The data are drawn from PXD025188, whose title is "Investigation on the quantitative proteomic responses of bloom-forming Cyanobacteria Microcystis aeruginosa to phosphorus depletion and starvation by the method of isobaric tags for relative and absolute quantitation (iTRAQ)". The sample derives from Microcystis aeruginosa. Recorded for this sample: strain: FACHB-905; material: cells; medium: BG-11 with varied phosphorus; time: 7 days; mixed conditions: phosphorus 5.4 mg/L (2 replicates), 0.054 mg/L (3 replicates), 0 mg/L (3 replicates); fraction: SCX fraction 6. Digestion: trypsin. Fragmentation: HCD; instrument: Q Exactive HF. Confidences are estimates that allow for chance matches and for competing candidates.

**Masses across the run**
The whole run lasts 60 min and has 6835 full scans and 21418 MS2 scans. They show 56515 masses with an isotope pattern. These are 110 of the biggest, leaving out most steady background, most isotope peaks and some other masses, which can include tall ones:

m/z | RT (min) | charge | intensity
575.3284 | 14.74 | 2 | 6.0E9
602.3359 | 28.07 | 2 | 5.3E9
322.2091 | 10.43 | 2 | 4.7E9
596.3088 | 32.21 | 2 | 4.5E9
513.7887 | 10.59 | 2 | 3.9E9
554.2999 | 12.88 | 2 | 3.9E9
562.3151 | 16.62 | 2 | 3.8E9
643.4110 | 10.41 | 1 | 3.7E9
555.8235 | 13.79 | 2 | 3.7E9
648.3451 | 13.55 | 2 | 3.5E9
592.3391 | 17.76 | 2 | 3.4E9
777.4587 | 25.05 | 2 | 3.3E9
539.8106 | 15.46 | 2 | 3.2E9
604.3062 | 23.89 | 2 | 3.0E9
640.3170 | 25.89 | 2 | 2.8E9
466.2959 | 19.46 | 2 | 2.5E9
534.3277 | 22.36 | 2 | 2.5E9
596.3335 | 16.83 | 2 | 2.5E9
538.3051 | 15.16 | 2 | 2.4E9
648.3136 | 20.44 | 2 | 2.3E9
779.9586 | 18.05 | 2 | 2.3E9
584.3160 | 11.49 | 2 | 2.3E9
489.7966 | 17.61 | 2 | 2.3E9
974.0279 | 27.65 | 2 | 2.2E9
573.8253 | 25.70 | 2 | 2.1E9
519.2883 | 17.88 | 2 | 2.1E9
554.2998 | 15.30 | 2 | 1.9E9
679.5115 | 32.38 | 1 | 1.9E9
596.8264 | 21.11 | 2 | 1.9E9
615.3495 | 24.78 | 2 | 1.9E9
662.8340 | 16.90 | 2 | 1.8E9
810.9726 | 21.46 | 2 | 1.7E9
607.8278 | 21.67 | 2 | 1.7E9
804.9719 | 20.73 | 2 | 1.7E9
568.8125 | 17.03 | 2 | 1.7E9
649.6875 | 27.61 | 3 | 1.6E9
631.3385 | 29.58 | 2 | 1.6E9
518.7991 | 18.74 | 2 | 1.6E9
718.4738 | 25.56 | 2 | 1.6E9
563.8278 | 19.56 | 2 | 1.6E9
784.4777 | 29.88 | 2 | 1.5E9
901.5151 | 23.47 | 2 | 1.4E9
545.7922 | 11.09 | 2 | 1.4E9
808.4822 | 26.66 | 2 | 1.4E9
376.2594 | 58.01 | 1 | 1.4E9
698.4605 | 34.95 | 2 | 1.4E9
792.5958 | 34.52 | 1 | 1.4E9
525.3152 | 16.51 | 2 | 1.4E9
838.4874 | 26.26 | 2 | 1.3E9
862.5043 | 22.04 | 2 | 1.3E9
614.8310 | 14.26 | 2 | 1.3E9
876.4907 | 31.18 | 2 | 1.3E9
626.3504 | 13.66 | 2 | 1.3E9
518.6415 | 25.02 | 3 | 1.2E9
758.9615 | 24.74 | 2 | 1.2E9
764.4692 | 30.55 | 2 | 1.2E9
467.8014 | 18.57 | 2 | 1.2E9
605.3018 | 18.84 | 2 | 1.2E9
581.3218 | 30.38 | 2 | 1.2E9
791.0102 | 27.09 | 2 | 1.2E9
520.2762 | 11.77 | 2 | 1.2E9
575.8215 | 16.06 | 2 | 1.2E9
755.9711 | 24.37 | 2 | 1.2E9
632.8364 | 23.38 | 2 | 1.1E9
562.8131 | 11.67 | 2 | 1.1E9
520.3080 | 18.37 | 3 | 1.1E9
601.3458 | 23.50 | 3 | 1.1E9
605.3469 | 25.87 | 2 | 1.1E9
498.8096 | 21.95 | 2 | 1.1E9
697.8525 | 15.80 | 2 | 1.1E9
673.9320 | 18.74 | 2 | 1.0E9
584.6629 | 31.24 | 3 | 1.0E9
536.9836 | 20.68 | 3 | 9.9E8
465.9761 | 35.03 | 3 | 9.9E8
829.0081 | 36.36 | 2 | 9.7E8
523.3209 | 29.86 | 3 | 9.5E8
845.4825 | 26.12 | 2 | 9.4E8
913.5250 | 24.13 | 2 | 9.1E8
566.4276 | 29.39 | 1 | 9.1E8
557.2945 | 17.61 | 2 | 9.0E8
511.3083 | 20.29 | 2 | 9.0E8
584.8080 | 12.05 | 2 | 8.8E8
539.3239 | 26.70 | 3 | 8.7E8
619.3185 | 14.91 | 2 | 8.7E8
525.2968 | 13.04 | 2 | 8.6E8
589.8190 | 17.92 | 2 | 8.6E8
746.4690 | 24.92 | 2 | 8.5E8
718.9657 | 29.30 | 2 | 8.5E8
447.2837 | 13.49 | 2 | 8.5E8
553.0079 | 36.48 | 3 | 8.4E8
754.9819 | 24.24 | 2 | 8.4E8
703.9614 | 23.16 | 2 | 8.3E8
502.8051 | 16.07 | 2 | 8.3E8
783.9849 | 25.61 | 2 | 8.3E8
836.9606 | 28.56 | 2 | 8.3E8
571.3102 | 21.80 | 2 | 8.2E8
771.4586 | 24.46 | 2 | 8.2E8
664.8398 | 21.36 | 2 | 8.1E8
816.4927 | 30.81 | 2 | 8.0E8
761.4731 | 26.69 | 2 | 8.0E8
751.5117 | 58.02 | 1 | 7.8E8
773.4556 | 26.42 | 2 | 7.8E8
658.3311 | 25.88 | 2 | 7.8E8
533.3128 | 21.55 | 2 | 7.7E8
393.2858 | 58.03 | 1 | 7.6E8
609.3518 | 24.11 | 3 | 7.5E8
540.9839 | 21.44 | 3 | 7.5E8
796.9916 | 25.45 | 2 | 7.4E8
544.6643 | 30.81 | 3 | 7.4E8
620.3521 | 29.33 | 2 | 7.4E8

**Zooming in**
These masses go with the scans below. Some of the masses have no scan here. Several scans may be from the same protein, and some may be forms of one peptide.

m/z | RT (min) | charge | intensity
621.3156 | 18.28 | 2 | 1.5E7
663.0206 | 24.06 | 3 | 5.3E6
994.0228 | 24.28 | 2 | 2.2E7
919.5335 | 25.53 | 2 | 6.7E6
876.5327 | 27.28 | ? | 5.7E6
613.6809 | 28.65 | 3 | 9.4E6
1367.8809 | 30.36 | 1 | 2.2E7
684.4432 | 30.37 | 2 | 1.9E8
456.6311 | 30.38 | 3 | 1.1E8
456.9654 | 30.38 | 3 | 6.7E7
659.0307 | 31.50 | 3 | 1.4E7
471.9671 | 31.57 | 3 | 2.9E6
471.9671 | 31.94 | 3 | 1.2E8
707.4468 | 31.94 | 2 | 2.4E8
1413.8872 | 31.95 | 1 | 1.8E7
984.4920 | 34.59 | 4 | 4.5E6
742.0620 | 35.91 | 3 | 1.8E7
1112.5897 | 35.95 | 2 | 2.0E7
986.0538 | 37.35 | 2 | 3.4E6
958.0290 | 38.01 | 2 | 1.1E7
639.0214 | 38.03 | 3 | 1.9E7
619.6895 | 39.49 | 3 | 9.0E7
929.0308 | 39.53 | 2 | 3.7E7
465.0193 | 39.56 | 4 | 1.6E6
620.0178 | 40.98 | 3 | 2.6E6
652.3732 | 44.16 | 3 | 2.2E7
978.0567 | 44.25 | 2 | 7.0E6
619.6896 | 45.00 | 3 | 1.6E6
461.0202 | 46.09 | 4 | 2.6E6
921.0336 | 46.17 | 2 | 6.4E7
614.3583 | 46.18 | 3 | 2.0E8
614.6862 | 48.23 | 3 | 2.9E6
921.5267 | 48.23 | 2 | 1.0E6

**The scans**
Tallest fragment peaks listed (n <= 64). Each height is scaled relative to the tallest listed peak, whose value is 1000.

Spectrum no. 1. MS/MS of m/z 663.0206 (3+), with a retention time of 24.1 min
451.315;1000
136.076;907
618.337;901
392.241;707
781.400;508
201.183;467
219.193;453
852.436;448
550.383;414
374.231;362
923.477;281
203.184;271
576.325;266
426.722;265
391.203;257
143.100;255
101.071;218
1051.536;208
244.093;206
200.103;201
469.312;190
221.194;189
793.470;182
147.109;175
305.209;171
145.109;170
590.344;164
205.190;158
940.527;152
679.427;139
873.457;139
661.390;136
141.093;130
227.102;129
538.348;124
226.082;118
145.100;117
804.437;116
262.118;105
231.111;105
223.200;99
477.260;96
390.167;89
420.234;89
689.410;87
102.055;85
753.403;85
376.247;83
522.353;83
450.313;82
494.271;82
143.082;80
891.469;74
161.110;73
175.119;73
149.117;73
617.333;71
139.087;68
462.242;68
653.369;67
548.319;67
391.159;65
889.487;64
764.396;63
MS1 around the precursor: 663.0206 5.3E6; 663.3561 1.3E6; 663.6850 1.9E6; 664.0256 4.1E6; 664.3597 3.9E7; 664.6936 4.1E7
What each peak is: 451.315 (y1+) | 538.348 (y2+) | 653.369 (y3+) | 420.234 (b1+) | 477.260 (b2+) | 576.325 (b3+) | 689.410 (b4+) | 804.437 (b5+) | 891.469 (b6+) | 764.396 (y4-NH3+) | 873.457 (b6-H2O+) | 392.241 (a1+) | 101.071 (imm Q) | 305.209 (cleaved tag)
ID: [iTRAQ8plex]-DGVLDSVTDQDSK[iTRAQ8plex] (confidence 0.99)

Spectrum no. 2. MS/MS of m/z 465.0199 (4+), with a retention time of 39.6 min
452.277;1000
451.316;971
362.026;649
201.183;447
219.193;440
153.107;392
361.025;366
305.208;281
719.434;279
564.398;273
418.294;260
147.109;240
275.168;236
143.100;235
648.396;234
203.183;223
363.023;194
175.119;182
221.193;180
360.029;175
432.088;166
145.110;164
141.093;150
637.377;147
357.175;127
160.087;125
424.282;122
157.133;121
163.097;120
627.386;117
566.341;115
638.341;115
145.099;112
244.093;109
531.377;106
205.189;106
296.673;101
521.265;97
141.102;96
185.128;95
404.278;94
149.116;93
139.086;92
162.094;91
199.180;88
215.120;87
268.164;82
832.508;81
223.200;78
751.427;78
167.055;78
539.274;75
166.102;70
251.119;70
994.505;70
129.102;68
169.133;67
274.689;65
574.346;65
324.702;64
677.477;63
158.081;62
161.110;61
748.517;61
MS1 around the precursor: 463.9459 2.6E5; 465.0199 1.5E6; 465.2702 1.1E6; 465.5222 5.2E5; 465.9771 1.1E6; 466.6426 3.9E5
What each peak is: 451.316 (y1+) | 566.341 (y2+) | 637.377 (y3+) | 539.274 (b2+) | 638.341 (b3+) | 751.427 (b4+) | 994.505 (b6+) | 521.265 (b2-H2O+) | 574.346 (b3-CH4SO+) | 305.208 (cleaved tag)
ID: [iTRAQ8plex]-M[Oxidation]SVLQDLIADK[iTRAQ8plex] (confidence 0.90)

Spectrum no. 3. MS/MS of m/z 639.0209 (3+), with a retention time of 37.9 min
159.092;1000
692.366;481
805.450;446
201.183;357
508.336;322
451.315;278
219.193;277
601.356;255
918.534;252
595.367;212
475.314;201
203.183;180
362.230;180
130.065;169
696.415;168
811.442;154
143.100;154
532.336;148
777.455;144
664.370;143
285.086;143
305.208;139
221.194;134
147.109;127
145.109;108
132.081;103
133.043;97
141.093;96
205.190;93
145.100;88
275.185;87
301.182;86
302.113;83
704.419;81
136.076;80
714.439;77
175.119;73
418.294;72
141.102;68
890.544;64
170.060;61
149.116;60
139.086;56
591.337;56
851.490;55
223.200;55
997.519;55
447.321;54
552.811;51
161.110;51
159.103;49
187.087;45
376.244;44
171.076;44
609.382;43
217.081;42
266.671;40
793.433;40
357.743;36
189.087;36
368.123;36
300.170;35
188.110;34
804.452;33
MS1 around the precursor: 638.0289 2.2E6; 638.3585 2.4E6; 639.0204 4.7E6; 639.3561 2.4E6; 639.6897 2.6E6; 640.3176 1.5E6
What each peak is: 451.315 (y1+) | 508.336 (y2+) | 595.367 (y3+) | 696.415 (y4+) | 811.442 (y5+) | 997.519 (y6+) | 362.230 (b1+) | 475.314 (b2+) | 532.336 (b3+) | 692.366 (b4+) | 805.450 (b5+) | 918.534 (b6+) | 793.433 (y5-H2O+) | 447.321 (a2+) | 664.370 (a4+) | 777.455 (a5+) | 890.544 (a6+) | 171.076 (int TS-H2O) | 189.087 (int TS) | 217.081 (int DT) | 300.170 (int LW) | 302.113 (int WD) | 133.043 (imm C(cam)) | 159.092 (imm W) | 305.208 (cleaved tag)
ID: [iTRAQ8plex]-GLGC[Carbamidomethyl]LLWDTSGK[iTRAQ8plex] (confidence 0.99)

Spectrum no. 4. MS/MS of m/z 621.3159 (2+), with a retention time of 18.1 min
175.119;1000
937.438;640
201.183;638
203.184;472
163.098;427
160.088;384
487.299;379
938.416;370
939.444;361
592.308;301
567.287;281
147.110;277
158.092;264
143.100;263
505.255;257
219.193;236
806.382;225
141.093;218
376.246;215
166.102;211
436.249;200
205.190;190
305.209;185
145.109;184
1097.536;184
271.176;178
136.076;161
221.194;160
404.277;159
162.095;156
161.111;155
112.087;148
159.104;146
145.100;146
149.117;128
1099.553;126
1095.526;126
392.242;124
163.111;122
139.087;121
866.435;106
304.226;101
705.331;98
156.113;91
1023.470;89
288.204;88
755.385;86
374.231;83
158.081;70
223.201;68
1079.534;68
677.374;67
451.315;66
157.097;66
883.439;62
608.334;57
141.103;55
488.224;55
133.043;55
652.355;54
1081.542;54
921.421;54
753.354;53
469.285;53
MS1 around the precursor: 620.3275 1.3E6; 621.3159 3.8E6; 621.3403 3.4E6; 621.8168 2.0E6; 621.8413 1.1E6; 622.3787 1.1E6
What each peak is: 175.119 (y1+) | 288.204 (y2+) | 505.255 (y4+) | 705.331 (y6+) | 806.382 (y7+) | 436.249 (b1+) | 608.334 (b3+) | 158.092 (y1-NH3+) | 271.176 (y2-NH3+) | 488.224 (y4-NH3+) | 112.087 (imm R-NH3) | 133.043 (imm C(cam))
ID: [iTRAQ8plex]-MTAEGC[Carbamidomethyl]LR (confidence 0.85) or another sequence or form (confidence 0.15)

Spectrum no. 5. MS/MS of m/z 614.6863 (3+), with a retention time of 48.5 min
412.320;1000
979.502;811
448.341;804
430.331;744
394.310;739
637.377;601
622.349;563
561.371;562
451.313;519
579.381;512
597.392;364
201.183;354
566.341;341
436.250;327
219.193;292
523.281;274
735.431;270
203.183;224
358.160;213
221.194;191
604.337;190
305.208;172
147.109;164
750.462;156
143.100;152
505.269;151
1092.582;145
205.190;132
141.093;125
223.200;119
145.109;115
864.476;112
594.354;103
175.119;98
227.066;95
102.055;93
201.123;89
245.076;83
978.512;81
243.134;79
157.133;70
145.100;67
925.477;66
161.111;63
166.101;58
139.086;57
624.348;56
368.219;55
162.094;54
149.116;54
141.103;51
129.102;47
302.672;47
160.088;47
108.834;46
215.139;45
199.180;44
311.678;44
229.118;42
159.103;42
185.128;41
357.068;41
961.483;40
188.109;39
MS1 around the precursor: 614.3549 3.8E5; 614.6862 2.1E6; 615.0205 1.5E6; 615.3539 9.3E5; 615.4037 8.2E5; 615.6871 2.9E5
Relative to scan 2, the neutral mass is about 15.01 Da lighter. The peaks in common include scan 2's y1+, y2+ and y3+. Moved by the same mass: scan 2's b6+ to 979.502.
What each peak is: 451.313 (y1+) | 566.341 (y2+) | 637.377 (y3+) | 750.462 (y4+) | 436.250 (b1+) | 523.281 (b2+) | 622.349 (b3+) | 735.431 (b4+) | 864.476 (b5+) | 979.502 (b6+) | 1092.582 (b7+) | 505.269 (b2-H2O+) | 604.337 (b3-H2O+) | 961.483 (b6-H2O+) | 594.354 (a3+) | 358.160 (int LQ[Deamidated]D) | 305.208 (cleaved tag)
ID: [iTRAQ8plex]-MSVLQ[Deamidated]DLIADK[iTRAQ8plex] (confidence 0.99)

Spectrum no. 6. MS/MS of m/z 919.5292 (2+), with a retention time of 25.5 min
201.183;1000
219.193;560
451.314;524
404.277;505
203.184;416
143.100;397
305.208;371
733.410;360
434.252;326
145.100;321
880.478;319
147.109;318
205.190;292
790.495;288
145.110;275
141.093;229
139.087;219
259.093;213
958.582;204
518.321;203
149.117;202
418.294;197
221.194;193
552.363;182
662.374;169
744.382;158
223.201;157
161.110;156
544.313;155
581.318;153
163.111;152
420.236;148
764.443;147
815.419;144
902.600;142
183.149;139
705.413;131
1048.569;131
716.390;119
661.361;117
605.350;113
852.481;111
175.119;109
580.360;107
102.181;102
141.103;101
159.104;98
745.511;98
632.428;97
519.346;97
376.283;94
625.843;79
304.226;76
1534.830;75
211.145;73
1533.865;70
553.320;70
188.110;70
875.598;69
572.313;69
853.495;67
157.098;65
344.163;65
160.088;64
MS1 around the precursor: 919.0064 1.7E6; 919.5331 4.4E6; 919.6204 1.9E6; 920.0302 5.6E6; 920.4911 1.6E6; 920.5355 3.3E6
What each peak is: 451.314 (y1+) | 580.360 (y2+) | 790.495 (y4+) | 958.582 (y6+) | 404.277 (b1+) | 518.321 (b2+) | 605.350 (b3+) | 662.374 (b4+) | 733.410 (b5+) | 880.478 (b6+) | 1048.569 (b8+) | 716.390 (b5-NH3+) | 376.283 (a1+) | 705.413 (a5+) | 852.481 (a6+) | 305.208 (cleaved tag)
ID: [iTRAQ8plex]-VNSGAFPAPIEK[iTRAQ8plex] (confidence 0.99)

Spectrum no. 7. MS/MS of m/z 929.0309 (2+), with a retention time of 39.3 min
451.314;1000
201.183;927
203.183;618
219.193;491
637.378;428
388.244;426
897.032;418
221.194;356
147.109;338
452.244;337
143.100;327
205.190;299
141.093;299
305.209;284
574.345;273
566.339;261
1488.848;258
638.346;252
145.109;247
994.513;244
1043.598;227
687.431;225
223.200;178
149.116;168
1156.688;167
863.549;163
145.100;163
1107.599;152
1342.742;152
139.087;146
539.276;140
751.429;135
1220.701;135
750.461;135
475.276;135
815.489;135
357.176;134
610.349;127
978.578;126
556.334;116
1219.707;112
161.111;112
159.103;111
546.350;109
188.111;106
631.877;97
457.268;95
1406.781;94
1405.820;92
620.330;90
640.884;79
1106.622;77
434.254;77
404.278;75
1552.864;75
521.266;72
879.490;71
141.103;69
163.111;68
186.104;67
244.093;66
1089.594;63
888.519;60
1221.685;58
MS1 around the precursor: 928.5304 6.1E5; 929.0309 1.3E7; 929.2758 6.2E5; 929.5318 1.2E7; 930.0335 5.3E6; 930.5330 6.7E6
The same neutral mass as scan 2, at another charge and at about the same time. Recurring here: that scan's b2+, b3+, b4+, b6+, y1+, y2+ and y3+.
What each peak is: 451.314 (y1+) | 566.339 (y2+) | 637.378 (y3+) | 750.461 (y4+) | 863.549 (y5+) | 978.578 (y6+) | 1106.622 (y7+) | 1219.707 (y8+) | 1405.820 (y10+) | 452.244 (b1+) | 539.276 (b2+) | 638.346 (b3+) | 751.429 (b4+) | 879.490 (b5+) | 994.513 (b6+) | 1107.599 (b7+) | 1220.701 (b8+) | 475.276 (b2-CH4SO+) | 521.266 (b2-H2O+) | 574.345 (b3-CH4SO+) | 620.330 (b3-H2O+) | 687.431 (b4-CH4SO+) | 815.489 (b5-CH4SO+) | 1043.598 (b7-CH4SO+) | 1089.594 (b7-H2O+) | 1156.688 (b8-CH4SO+) | 1342.742 (b10-CH4SO+) | 610.349 (a3+) | 897.032 (precursor-CH4SO++) | 357.176 (int LQD) | 305.209 (cleaved tag)
ID: [iTRAQ8plex]-M[Oxidation]SVLQDLIADK[iTRAQ8plex] (confidence 0.99)

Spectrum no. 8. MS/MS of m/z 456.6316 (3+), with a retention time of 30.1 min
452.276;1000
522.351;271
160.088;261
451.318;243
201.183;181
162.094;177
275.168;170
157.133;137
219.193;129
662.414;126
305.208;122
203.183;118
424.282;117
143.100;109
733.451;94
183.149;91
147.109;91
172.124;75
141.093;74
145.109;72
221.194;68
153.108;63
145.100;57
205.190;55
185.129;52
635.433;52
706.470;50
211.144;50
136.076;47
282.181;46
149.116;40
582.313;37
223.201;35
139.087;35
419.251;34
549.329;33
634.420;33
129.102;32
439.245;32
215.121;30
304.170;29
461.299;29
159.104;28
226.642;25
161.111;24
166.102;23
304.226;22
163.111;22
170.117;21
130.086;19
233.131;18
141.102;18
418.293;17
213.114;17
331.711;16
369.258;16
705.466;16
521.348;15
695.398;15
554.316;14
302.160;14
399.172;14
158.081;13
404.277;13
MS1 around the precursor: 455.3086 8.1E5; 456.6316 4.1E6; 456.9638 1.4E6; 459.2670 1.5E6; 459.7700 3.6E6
What each peak is: 451.318 (y1+) | 522.351 (y2+) | 635.433 (y3+) | 706.470 (y4+) | 452.276 (b1+) | 549.329 (b2+) | 662.414 (b3+) | 733.451 (b4+) | 424.282 (a1+) | 634.420 (a3+) | 157.133 (int IA-CO) | 183.149 (int PI-CO) | 185.129 (int IA) | 211.144 (int PI) | 282.181 (int PIA) | 305.208 (cleaved tag)
ID: [iTRAQ8plex]-FPIAIAK[iTRAQ8plex] (confidence 0.99)

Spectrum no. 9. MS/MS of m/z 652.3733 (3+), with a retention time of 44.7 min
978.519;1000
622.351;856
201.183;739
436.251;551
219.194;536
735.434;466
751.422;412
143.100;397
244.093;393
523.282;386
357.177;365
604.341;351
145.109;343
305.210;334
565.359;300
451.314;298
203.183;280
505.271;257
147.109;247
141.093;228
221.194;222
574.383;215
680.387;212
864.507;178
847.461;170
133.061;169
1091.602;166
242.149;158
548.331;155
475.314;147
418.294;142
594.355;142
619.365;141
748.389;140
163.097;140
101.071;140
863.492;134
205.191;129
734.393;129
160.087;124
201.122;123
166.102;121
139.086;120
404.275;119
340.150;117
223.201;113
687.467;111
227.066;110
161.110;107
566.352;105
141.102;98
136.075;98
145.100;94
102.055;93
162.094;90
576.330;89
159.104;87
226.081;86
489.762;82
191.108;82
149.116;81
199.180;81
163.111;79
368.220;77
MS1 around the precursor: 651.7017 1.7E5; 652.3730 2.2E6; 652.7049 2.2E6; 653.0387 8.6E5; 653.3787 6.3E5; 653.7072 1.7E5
Compared with scan 5, this peptide measures about 113.06 Da heavier. Shared peaks include that scan's b1+, b2+, b3+ and b4+.
What each peak is: 133.061 (y1+) | 565.359 (y2+) | 680.387 (y3+) | 751.422 (y4+) | 864.507 (y5+) | 436.251 (b1+) | 523.282 (b2+) | 622.351 (b3+) | 735.434 (b4+) | 863.492 (b5+) | 978.519 (b6+) | 1091.602 (b7+) | 548.331 (y2-NH3+) | 734.393 (y4-NH3+) | 505.271 (b2-H2O+) | 604.341 (b3-H2O+) | 594.355 (a3+) | 242.149 (int LQ) | 244.093 (int QD) | 357.177 (int LQD) | 619.365 (int ADK[iTRAQ8plex]) | 101.071 (imm Q) | 305.210 (cleaved tag)
ID: [iTRAQ8plex]-MSVLQDLIADK[iTRAQ8plex]N (confidence 0.99)

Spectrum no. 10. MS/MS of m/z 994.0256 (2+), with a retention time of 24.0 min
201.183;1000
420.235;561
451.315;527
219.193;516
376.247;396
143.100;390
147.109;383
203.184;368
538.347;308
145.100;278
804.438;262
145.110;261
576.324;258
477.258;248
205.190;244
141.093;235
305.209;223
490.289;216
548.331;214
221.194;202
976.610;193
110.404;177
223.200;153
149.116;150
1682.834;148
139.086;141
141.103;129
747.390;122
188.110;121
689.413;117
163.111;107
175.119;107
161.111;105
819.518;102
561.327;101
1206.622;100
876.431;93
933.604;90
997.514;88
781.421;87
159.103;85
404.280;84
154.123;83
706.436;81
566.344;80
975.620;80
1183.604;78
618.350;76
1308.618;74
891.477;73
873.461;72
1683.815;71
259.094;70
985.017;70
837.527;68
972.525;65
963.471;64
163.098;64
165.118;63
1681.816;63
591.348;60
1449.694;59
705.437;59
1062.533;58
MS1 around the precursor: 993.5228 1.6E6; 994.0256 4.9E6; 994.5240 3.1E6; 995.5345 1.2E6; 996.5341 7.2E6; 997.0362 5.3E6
The same neutral mass as scan 1, at another charge and at about the same time. The peaks in common include scan 1's b1+, b2+, b3+, b4+, b5+, b6+, y1+ and y2+.
What each peak is: 451.315 (y1+) | 538.347 (y2+) | 781.421 (y4+) | 997.514 (y6+) | 1183.604 (y8+) | 420.235 (b1+) | 477.258 (b2+) | 576.324 (b3+) | 689.413 (b4+) | 804.438 (b5+) | 891.477 (b6+) | 1206.622 (b9+) | 1449.694 (b11+) | 747.390 (y11-NH3++) | 873.461 (b6-H2O+) | 972.525 (b7-H2O+) | 548.331 (a3+) | 985.017 (precursor-H2O++) | 305.209 (cleaved tag)
ID: [iTRAQ8plex]-DGVLDSVTDQDSK[iTRAQ8plex] (confidence 0.99)

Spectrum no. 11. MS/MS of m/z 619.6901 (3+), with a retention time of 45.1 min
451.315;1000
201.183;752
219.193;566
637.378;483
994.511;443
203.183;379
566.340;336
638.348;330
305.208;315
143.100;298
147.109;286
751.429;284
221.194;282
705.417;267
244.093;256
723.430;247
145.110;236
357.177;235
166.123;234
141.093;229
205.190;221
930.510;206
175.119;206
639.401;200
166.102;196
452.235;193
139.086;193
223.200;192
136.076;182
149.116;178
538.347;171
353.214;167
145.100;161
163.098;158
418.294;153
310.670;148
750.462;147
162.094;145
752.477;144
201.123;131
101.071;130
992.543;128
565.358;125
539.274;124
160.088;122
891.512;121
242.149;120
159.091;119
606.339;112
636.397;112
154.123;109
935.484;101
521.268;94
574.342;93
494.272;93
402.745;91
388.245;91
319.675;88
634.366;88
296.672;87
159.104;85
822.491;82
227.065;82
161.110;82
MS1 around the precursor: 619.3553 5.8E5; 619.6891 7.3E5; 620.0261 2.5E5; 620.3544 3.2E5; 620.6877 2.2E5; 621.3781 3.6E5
The same neutral mass as scan 7, in a different charge state, but 6 min later. Recurring here: that scan's b2+, b3+, b4+, b6+, y1+, y2+, y3+ and y4+.
What each peak is: 451.315 (y1+) | 566.340 (y2+) | 637.378 (y3+) | 750.462 (y4+) | 539.274 (b2+) | 638.348 (b3+) | 751.429 (b4+) | 994.511 (b6+) | 521.268 (b2-H2O+) | 574.342 (b3-CH4SO+) | 930.510 (b6-CH4SO+) | 723.430 (a4+) | 357.177 (int LQD) | 101.071 (imm Q) | 305.208 (cleaved tag)
ID: [iTRAQ8plex]-M[Oxidation]SVLQDLIADK[iTRAQ8plex] (confidence 0.99)

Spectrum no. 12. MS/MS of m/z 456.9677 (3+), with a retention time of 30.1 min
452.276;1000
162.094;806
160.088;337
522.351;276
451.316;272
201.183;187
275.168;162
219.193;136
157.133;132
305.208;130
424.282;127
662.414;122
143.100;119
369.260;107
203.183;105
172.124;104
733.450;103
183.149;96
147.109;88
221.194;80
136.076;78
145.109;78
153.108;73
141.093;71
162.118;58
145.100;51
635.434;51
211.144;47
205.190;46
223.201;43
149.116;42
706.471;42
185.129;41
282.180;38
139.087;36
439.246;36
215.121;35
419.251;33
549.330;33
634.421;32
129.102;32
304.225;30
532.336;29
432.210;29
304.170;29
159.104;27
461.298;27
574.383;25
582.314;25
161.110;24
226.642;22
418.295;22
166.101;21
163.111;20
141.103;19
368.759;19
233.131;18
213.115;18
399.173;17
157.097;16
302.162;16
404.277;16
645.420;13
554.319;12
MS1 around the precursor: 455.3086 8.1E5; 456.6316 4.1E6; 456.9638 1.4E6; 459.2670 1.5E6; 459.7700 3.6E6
What each peak is: 451.316 (y1+) | 522.351 (y2+) | 635.434 (y3+) | 706.471 (y4+) | 452.276 (b1+) | 549.330 (b2+) | 662.414 (b3+) | 733.450 (b4+) | 424.282 (a1+) | 634.421 (a3+) | 282.180 (int PIA) | 305.208 (cleaved tag)
ID: [iTRAQ8plex]-FPIAIAK[iTRAQ8plex] at M+1 (confidence 0.99)

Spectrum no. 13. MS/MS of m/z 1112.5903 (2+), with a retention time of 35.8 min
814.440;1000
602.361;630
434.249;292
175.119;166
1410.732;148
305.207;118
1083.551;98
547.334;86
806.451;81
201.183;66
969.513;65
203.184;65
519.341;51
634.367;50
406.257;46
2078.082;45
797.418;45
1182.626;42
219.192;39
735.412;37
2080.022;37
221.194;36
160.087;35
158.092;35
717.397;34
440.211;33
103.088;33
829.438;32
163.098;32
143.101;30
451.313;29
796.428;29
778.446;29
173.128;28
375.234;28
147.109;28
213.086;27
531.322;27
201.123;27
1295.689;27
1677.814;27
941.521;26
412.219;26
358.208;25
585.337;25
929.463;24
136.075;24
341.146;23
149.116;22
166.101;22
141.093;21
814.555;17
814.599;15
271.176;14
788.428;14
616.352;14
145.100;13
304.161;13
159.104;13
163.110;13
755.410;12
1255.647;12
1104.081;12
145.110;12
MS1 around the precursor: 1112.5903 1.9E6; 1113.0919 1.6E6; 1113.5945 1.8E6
What each peak is: 175.119 (y1+) | 375.234 (y3+) | 531.322 (y5+) | 602.361 (y6+) | 717.397 (y7+) | 814.440 (y8+) | 929.463 (y9+) | 1255.647 (y12+) | 1677.814 (y16+) | 434.249 (b1+) | 547.334 (b2+) | 634.367 (b3+) | 735.412 (b4+) | 806.451 (b5+) | 969.513 (b6+) | 1083.551 (b7+) | 1182.626 (b8+) | 1295.689 (b9+) | 1410.732 (b10+) | 158.092 (y1-NH3+) | 271.176 (y2-NH3+) | 358.208 (y3-NH3+) | 585.337 (y6-NH3+) | 796.428 (y8-H2O+) | 797.418 (y8-NH3+) | 616.352 (b3-H2O+) | 788.428 (b5-H2O+) | 406.257 (a1+) | 519.341 (a2+) | 941.521 (a6+) | 1104.081 (precursor-NH3++) | 173.128 (int IS-CO) | 201.123 (int IS) | 213.086 (int DP) | 341.146 (int PDAG) | 440.211 (int PDAGV) | 136.075 (imm Y)
ID: [iTRAQ8plex]-EISTAYNVLDPDAGVSLR (confidence 0.99)

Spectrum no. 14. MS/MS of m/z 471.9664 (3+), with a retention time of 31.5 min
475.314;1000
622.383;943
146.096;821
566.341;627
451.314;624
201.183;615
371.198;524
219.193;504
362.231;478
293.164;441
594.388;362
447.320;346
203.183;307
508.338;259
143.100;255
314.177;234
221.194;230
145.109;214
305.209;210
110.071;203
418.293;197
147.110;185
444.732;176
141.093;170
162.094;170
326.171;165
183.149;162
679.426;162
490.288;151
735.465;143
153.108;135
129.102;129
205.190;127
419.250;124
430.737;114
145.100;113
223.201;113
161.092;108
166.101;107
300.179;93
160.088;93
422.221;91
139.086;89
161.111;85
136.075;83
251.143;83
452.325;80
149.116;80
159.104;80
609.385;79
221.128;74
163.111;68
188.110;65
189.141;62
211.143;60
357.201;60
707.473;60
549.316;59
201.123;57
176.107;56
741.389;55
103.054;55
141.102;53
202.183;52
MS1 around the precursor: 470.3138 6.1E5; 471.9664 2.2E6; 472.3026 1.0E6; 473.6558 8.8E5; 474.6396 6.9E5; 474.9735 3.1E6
What each peak is: 451.314 (y1+) | 566.341 (y2+) | 679.426 (y3+) | 362.231 (b1+) | 475.314 (b2+) | 622.383 (b3+) | 735.465 (b4+) | 549.316 (y2-NH3+) | 447.320 (a2+) | 594.388 (a3+) | 707.473 (a4+) | 305.209 (cleaved tag)
ID: [iTRAQ8plex]-GLFIIDK[iTRAQ8plex] (confidence 0.98)

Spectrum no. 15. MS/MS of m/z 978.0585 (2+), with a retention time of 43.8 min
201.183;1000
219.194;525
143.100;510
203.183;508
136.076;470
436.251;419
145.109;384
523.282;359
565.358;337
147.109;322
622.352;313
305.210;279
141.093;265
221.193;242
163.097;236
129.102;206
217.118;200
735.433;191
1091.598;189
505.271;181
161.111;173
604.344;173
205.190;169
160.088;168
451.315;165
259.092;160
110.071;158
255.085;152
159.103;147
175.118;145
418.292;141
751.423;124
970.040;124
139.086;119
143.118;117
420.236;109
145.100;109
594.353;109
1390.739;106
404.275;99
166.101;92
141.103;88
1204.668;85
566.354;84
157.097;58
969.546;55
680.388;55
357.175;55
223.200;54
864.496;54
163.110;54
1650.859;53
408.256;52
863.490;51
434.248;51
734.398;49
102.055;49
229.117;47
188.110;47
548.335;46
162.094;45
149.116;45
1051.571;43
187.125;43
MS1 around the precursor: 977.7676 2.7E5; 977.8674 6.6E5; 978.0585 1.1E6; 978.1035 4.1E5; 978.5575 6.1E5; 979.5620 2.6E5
Same neutral mass as scan 9, at another charge. Recurring here: scan 9's b3+, b4+, b5+, b7+, y2+, y3+, y4+ and y5+.
What each peak is: 565.358 (y2+) | 680.388 (y3+) | 751.423 (y4+) | 864.496 (y5+) | 436.251 (b1+) | 523.282 (b2+) | 622.352 (b3+) | 735.433 (b4+) | 863.490 (b5+) | 1091.598 (b7+) | 1204.668 (b8+) | 1390.739 (b10+) | 548.335 (y2-NH3+) | 734.398 (y4-NH3+) | 505.271 (b2-H2O+) | 604.344 (b3-H2O+) | 408.256 (a1+) | 594.353 (a3+) | 969.546 (precursor-NH3++) | 357.175 (int LQD) | 305.210 (cleaved tag) | 970.040 (precursor-NH3++ 13C)
ID: [iTRAQ8plex]-MSVLQDLIADK[iTRAQ8plex]N (confidence 0.99)

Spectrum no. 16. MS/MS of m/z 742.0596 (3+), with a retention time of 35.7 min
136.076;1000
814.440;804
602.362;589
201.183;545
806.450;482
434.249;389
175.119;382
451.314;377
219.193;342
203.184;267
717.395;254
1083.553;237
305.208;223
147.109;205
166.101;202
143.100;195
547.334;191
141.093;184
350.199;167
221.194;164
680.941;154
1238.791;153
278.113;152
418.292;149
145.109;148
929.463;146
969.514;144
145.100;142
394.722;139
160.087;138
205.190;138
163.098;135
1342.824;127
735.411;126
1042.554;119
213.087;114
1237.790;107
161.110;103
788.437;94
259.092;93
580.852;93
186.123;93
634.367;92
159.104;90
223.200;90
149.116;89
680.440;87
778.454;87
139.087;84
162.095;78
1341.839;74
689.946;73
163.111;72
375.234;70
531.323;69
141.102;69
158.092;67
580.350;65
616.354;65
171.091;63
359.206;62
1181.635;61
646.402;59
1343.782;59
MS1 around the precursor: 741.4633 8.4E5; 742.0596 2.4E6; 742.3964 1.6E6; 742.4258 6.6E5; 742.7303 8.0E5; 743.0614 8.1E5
The same neutral mass as scan 13, at another charge and at about the same time. Shared peaks include that scan's b7+, y1+, y3+, y5+, y6+, y7+, y8+ and y9+.
What each peak is: 175.119 (y1+) | 375.234 (y3+) | 531.323 (y5+) | 602.362 (y6+) | 717.395 (y7+) | 814.440 (y8+) | 929.463 (y9+) | 1042.554 (y10+) | 434.249 (b1+) | 547.334 (b2+) | 634.367 (b3+) | 735.411 (b4+) | 806.450 (b5+) | 969.514 (b6+) | 1083.553 (b7+) | 158.092 (y1-NH3+) | 350.199 (y7-H2O++) | 616.354 (b3-H2O+) | 788.437 (b5-H2O+) | 778.454 (a5+) | 213.087 (int DP) | 278.113 (int YN) | 136.076 (imm Y)
ID: [iTRAQ8plex]-EISTAYNVLDPDAGVSLR (confidence 0.99)

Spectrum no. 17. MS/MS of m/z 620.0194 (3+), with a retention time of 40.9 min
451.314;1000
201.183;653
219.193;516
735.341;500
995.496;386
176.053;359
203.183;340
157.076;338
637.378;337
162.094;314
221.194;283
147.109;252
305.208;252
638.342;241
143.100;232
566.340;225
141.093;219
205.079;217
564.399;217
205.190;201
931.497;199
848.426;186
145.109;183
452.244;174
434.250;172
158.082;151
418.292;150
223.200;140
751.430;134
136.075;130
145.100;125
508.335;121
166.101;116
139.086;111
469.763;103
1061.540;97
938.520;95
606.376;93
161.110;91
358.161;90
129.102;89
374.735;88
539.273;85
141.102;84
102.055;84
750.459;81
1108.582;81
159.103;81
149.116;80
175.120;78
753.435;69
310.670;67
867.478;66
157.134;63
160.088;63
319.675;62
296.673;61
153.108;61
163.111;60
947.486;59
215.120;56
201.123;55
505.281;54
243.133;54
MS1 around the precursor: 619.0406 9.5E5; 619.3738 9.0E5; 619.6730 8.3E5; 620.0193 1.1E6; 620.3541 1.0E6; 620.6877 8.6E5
Against scan 2, this peptide measures about 0.99 Da heavier. Shared peaks include scan 2's b2+, b3+, b4+, y1+, y2+ and y3+. Moved by the same mass: that scan's b6+ to 995.496.
What each peak is: 451.314 (y1+) | 566.340 (y2+) | 637.378 (y3+) | 750.459 (y4+) | 452.244 (b1+) | 539.273 (b2+) | 638.342 (b3+) | 751.430 (b4+) | 995.496 (b6+) | 1108.582 (b7+) | 931.497 (b6-CH4SO+) | 305.208 (cleaved tag)
ID: [iTRAQ8plex]-M[Oxidation]SVLQ[Deamidated]DLIADK[iTRAQ8plex] (confidence 0.95)

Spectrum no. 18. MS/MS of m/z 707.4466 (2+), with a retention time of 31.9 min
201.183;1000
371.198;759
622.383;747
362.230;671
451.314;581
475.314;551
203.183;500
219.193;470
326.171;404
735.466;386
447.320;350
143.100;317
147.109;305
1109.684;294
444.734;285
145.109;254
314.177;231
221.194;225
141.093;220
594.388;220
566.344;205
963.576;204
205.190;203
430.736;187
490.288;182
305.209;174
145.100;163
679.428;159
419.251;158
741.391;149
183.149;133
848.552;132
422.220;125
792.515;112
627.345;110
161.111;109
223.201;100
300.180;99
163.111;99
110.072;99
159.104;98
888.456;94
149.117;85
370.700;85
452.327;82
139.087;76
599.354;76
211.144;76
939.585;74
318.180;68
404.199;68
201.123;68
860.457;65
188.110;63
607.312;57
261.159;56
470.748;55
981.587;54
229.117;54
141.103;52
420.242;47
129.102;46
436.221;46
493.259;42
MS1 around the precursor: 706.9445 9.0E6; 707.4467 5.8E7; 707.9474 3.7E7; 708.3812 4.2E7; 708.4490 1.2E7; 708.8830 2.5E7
Same neutral mass as scan 14, at another charge and at about the same time. Shared peaks include scan 14's b1+, b2+, b3+, b4+, y1+, y2+ and y3+.
What each peak is: 451.314 (y1+) | 566.344 (y2+) | 679.428 (y3+) | 792.515 (y4+) | 939.585 (y5+) | 362.230 (b1+) | 475.314 (b2+) | 622.383 (b3+) | 735.466 (b4+) | 848.552 (b5+) | 963.576 (b6+) | 447.320 (a2+) | 594.388 (a3+) | 305.209 (cleaved tag)
ID: [iTRAQ8plex]-GLFIIDK[iTRAQ8plex] (confidence 0.99)

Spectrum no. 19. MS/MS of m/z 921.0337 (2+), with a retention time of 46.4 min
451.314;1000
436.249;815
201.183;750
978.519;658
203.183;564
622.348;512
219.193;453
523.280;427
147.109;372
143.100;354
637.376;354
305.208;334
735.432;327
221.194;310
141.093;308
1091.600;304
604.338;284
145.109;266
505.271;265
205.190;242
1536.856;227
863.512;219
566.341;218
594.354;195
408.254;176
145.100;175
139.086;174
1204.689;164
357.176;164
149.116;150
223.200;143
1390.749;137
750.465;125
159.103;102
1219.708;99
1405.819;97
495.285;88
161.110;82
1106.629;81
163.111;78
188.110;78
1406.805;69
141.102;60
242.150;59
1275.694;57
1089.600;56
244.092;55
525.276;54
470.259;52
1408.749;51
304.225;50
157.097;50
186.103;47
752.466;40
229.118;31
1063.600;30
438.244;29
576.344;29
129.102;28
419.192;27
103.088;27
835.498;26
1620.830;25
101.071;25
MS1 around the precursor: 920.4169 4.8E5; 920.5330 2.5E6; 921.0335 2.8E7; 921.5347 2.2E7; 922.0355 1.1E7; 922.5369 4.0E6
Compared with scan 5, the neutral mass is about 0.98 Da lighter. Shared peaks include that scan's b1+, b2+, b3+, b4+, y1+, y2+, y3+ and y4+. Shifted by that mass: that scan's b6+ to 978.519, b7+ to 1091.600.
What each peak is: 451.314 (y1+) | 566.341 (y2+) | 637.376 (y3+) | 750.465 (y4+) | 1106.629 (y7+) | 1219.708 (y8+) | 1405.819 (y10+) | 436.249 (b1+) | 523.280 (b2+) | 622.348 (b3+) | 735.432 (b4+) | 978.519 (b6+) | 1091.600 (b7+) | 1204.689 (b8+) | 1390.749 (b10+) | 1089.600 (y7-NH3+) | 505.271 (b2-H2O+) | 604.338 (b3-H2O+) | 408.254 (a1+) | 495.285 (a2+) | 594.354 (a3+) | 1063.600 (a7+) | 229.118 (int DL) | 242.150 (int LQ) | 244.092 (int QD) | 357.176 (int LQD) | 470.259 (int LQDL) | 101.071 (imm Q) | 305.208 (cleaved tag)
ID: [iTRAQ8plex]-MSVLQDLIADK[iTRAQ8plex] (confidence 0.99)

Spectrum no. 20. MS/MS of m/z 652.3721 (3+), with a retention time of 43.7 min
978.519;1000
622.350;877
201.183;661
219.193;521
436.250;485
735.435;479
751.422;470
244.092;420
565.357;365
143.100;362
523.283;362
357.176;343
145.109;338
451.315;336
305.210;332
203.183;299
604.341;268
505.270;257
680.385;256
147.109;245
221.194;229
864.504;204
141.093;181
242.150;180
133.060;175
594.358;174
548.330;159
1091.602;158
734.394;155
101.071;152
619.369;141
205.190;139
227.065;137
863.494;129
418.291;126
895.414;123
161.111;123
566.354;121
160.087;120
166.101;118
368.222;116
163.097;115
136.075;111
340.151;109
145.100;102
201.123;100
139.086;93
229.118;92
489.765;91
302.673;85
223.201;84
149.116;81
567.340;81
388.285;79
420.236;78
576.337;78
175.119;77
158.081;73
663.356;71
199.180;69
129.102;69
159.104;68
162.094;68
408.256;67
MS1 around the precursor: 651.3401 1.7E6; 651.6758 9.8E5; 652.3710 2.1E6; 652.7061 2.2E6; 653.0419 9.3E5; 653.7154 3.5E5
The same precursor as scan 9. The peaks in common include that scan's b5+, b6+, b7+, y1+, y2+, y3+, y4+ and y5+.
What each peak is: 133.060 (y1+) | 565.357 (y2+) | 680.385 (y3+) | 751.422 (y4+) | 864.504 (y5+) | 436.250 (b1+) | 523.283 (b2+) | 622.350 (b3+) | 735.435 (b4+) | 863.494 (b5+) | 978.519 (b6+) | 1091.602 (b7+) | 548.330 (y2-NH3+) | 663.356 (y3-NH3+) | 734.394 (y4-NH3+) | 505.270 (b2-H2O+) | 604.341 (b3-H2O+) | 408.256 (a1+) | 594.358 (a3+) | 201.123 (int DL-CO) | 229.118 (int DL) | 242.150 (int LQ) | 244.092 (int QD) | 357.176 (int LQD) | 619.369 (int ADK[iTRAQ8plex]) | 101.071 (imm Q) | 305.210 (cleaved tag)
ID: [iTRAQ8plex]-MSVLQDLIADK[iTRAQ8plex]N (confidence 0.99)

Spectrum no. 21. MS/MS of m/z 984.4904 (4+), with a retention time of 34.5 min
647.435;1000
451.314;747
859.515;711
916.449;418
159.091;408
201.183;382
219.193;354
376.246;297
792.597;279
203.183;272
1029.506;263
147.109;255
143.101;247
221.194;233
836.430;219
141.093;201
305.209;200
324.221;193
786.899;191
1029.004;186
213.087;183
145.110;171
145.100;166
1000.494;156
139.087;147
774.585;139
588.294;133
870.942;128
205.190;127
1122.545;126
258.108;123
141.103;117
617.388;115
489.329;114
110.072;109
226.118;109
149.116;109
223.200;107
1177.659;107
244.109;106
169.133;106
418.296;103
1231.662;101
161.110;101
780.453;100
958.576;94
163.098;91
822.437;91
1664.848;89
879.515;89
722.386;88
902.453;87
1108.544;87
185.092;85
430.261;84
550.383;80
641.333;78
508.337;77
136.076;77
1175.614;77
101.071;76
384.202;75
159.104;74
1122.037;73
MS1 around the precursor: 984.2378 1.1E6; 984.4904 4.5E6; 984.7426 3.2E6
What each peak is: 451.314 (y1+) | 550.383 (y2+) | 647.435 (y3+) | 324.221 (y3++) | 859.515 (y5+) | 430.261 (y5++) | 958.576 (y6+) | 376.246 (b1+) | 489.329 (b2+) | 617.388 (b3+) | 780.453 (b4+) | 879.515 (b5+) | 1231.662 (b8+) | 722.386 (b10++) | 786.899 (b11++) | 836.430 (b12++) | 916.449 (b13++) | 1000.494 (b15++) | 1029.004 (b16++) | 1122.037 (b17++) | 1122.545 (y18-H2O++) | 185.092 (int PD-CO) | 213.087 (int PD) | 226.118 (int PAG) | 258.108 (int QE) | 101.071 (imm Q) | 110.072 (imm H) | 136.076 (imm Y) | 159.091 (imm W) | 305.209 (cleaved tag) | 1029.506 (b16++ 13C)
ID: [iTRAQ8plex]-AIQYVQSHPDEVC[Carbamidomethyl]PAGWQEGDATMVPDPVK[iTRAQ8plex] at M+2 (confidence 0.98)

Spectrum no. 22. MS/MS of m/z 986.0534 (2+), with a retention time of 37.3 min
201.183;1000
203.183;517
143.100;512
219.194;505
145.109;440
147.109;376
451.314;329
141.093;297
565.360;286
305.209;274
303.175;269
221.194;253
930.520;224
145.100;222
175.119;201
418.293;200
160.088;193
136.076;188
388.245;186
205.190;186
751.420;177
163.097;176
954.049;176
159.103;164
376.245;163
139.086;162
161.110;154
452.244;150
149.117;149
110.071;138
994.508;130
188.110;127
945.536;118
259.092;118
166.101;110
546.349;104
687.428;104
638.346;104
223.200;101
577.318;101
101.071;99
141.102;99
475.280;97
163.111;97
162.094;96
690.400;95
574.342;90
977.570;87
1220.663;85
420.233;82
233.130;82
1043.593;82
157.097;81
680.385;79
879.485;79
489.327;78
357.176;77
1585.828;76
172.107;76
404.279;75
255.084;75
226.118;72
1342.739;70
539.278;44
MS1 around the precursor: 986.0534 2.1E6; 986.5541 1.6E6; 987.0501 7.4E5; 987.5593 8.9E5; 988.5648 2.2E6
Relative to scan 15, the neutral mass is about 15.99 Da heavier. Recurring here: that scan's y2+ and y3+. Moved by the same mass: scan 15's b1+ to 452.244, b2+ to 539.278, b3+ to 638.346, b4+ to 751.420, b5+ to 879.485.
What each peak is: 565.360 (y2+) | 680.385 (y3+) | 977.570 (y6+) | 452.244 (b1+) | 539.278 (b2+) | 638.346 (b3+) | 751.420 (b4+) | 879.485 (b5+) | 994.508 (b6+) | 1220.663 (b8+) | 475.280 (b2-CH4SO+) | 574.342 (b3-CH4SO+) | 687.428 (b4-CH4SO+) | 1043.593 (b7-CH4SO+) | 1342.739 (b10-CH4SO+) | 954.049 (precursor-CH4SO++) | 101.071 (imm Q) | 305.209 (cleaved tag)
ID: [iTRAQ8plex]-M[Oxidation]SVLQDLIADK[iTRAQ8plex]N (confidence 0.90)

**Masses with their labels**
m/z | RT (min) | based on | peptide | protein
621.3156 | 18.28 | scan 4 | [iTRAQ8plex]-MTAEGC[Carbamidomethyl]LR | thioredoxin-dependent peroxiredoxin (B0JNH5)
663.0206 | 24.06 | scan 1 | [iTRAQ8plex]-DGVLDSVTDQDSK[iTRAQ8plex] | -
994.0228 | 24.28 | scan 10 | [iTRAQ8plex]-DGVLDSVTDQDSK[iTRAQ8plex] | -
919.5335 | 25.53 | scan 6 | [iTRAQ8plex]-VNSGAFPAPIEK[iTRAQ8plex] | -
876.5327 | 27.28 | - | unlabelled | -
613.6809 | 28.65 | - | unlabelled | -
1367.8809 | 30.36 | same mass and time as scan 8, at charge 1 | [iTRAQ8plex]-FPIAIAK[iTRAQ8plex] | argD
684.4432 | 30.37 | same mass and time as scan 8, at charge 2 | [iTRAQ8plex]-FPIAIAK[iTRAQ8plex] | argD
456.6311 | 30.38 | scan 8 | [iTRAQ8plex]-FPIAIAK[iTRAQ8plex] | argD
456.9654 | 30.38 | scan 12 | [iTRAQ8plex]-FPIAIAK[iTRAQ8plex] at M+1 | argD
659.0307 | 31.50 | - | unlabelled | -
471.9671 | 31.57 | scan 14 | [iTRAQ8plex]-GLFIIDK[iTRAQ8plex] | thioredoxin-dependent peroxiredoxin (B0JNH5)
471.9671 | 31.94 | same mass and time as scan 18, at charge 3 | [iTRAQ8plex]-GLFIIDK[iTRAQ8plex] | thioredoxin-dependent peroxiredoxin (B0JNH5)
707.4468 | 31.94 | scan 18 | [iTRAQ8plex]-GLFIIDK[iTRAQ8plex] | thioredoxin-dependent peroxiredoxin (B0JNH5)
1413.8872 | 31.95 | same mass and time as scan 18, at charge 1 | [iTRAQ8plex]-GLFIIDK[iTRAQ8plex] | thioredoxin-dependent peroxiredoxin (B0JNH5)
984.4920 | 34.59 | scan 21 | [iTRAQ8plex]-AIQYVQSHPDEVC[Carbamidomethyl]PAGWQEGDATMVPDPVK[iTRAQ8plex] at M+2 | thioredoxin-dependent peroxiredoxin (B0JNH5)
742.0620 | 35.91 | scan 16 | [iTRAQ8plex]-EISTAYNVLDPDAGVSLR | thioredoxin-dependent peroxiredoxin (B0JNH5)
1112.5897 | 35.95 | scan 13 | [iTRAQ8plex]-EISTAYNVLDPDAGVSLR | thioredoxin-dependent peroxiredoxin (B0JNH5)
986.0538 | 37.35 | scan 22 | [iTRAQ8plex]-M[Oxidation]SVLQDLIADK[iTRAQ8plex]N | psbQ
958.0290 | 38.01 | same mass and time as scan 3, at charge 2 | [iTRAQ8plex]-GLGC[Carbamidomethyl]LLWDTSGK[iTRAQ8plex] | argD
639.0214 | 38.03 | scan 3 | [iTRAQ8plex]-GLGC[Carbamidomethyl]LLWDTSGK[iTRAQ8plex] | argD
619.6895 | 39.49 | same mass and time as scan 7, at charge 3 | [iTRAQ8plex]-M[Oxidation]SVLQDLIADK[iTRAQ8plex] | psbQ
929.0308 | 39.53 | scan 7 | [iTRAQ8plex]-M[Oxidation]SVLQDLIADK[iTRAQ8plex] | psbQ
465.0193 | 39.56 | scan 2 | [iTRAQ8plex]-M[Oxidation]SVLQDLIADK[iTRAQ8plex] | psbQ
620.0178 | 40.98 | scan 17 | [iTRAQ8plex]-M[Oxidation]SVLQ[Deamidated]DLIADK[iTRAQ8plex] | psbQ
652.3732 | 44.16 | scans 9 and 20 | [iTRAQ8plex]-MSVLQDLIADK[iTRAQ8plex]N | psbQ
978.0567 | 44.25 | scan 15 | [iTRAQ8plex]-MSVLQDLIADK[iTRAQ8plex]N | psbQ
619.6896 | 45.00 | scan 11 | [iTRAQ8plex]-M[Oxidation]SVLQDLIADK[iTRAQ8plex] | psbQ
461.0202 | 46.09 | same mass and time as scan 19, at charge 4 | [iTRAQ8plex]-MSVLQDLIADK[iTRAQ8plex] | psbQ
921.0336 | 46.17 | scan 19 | [iTRAQ8plex]-MSVLQDLIADK[iTRAQ8plex] | psbQ
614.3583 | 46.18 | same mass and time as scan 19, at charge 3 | [iTRAQ8plex]-MSVLQDLIADK[iTRAQ8plex] | psbQ
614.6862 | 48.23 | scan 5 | [iTRAQ8plex]-MSVLQ[Deamidated]DLIADK[iTRAQ8plex] | psbQ
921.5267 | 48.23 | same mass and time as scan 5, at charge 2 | [iTRAQ8plex]-MSVLQ[Deamidated]DLIADK[iTRAQ8plex] | psbQ

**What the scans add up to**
- Scans 2, 5, 7, 9, 11, 15, 17, 19, 20 and 22: 2 peptides of Photosystem II extrinsic protein (psbQ, B0JWU3). These scans cover residues 55-66 of its 146 residues.
- Scans 3, 8 and 12: 2 peptides of Acetylornithine aminotransferase (argD, B0JV60). These scans cover residues 40-58 of its 427 residues.
- Scans 4, 13, 14, 16, 18 and 21: 4 peptides of thioredoxin-dependent peroxiredoxin (MAE_35830, B0JNH5). These scans cover residues 1-8, 111-135 and 162-191 of its 199 residues.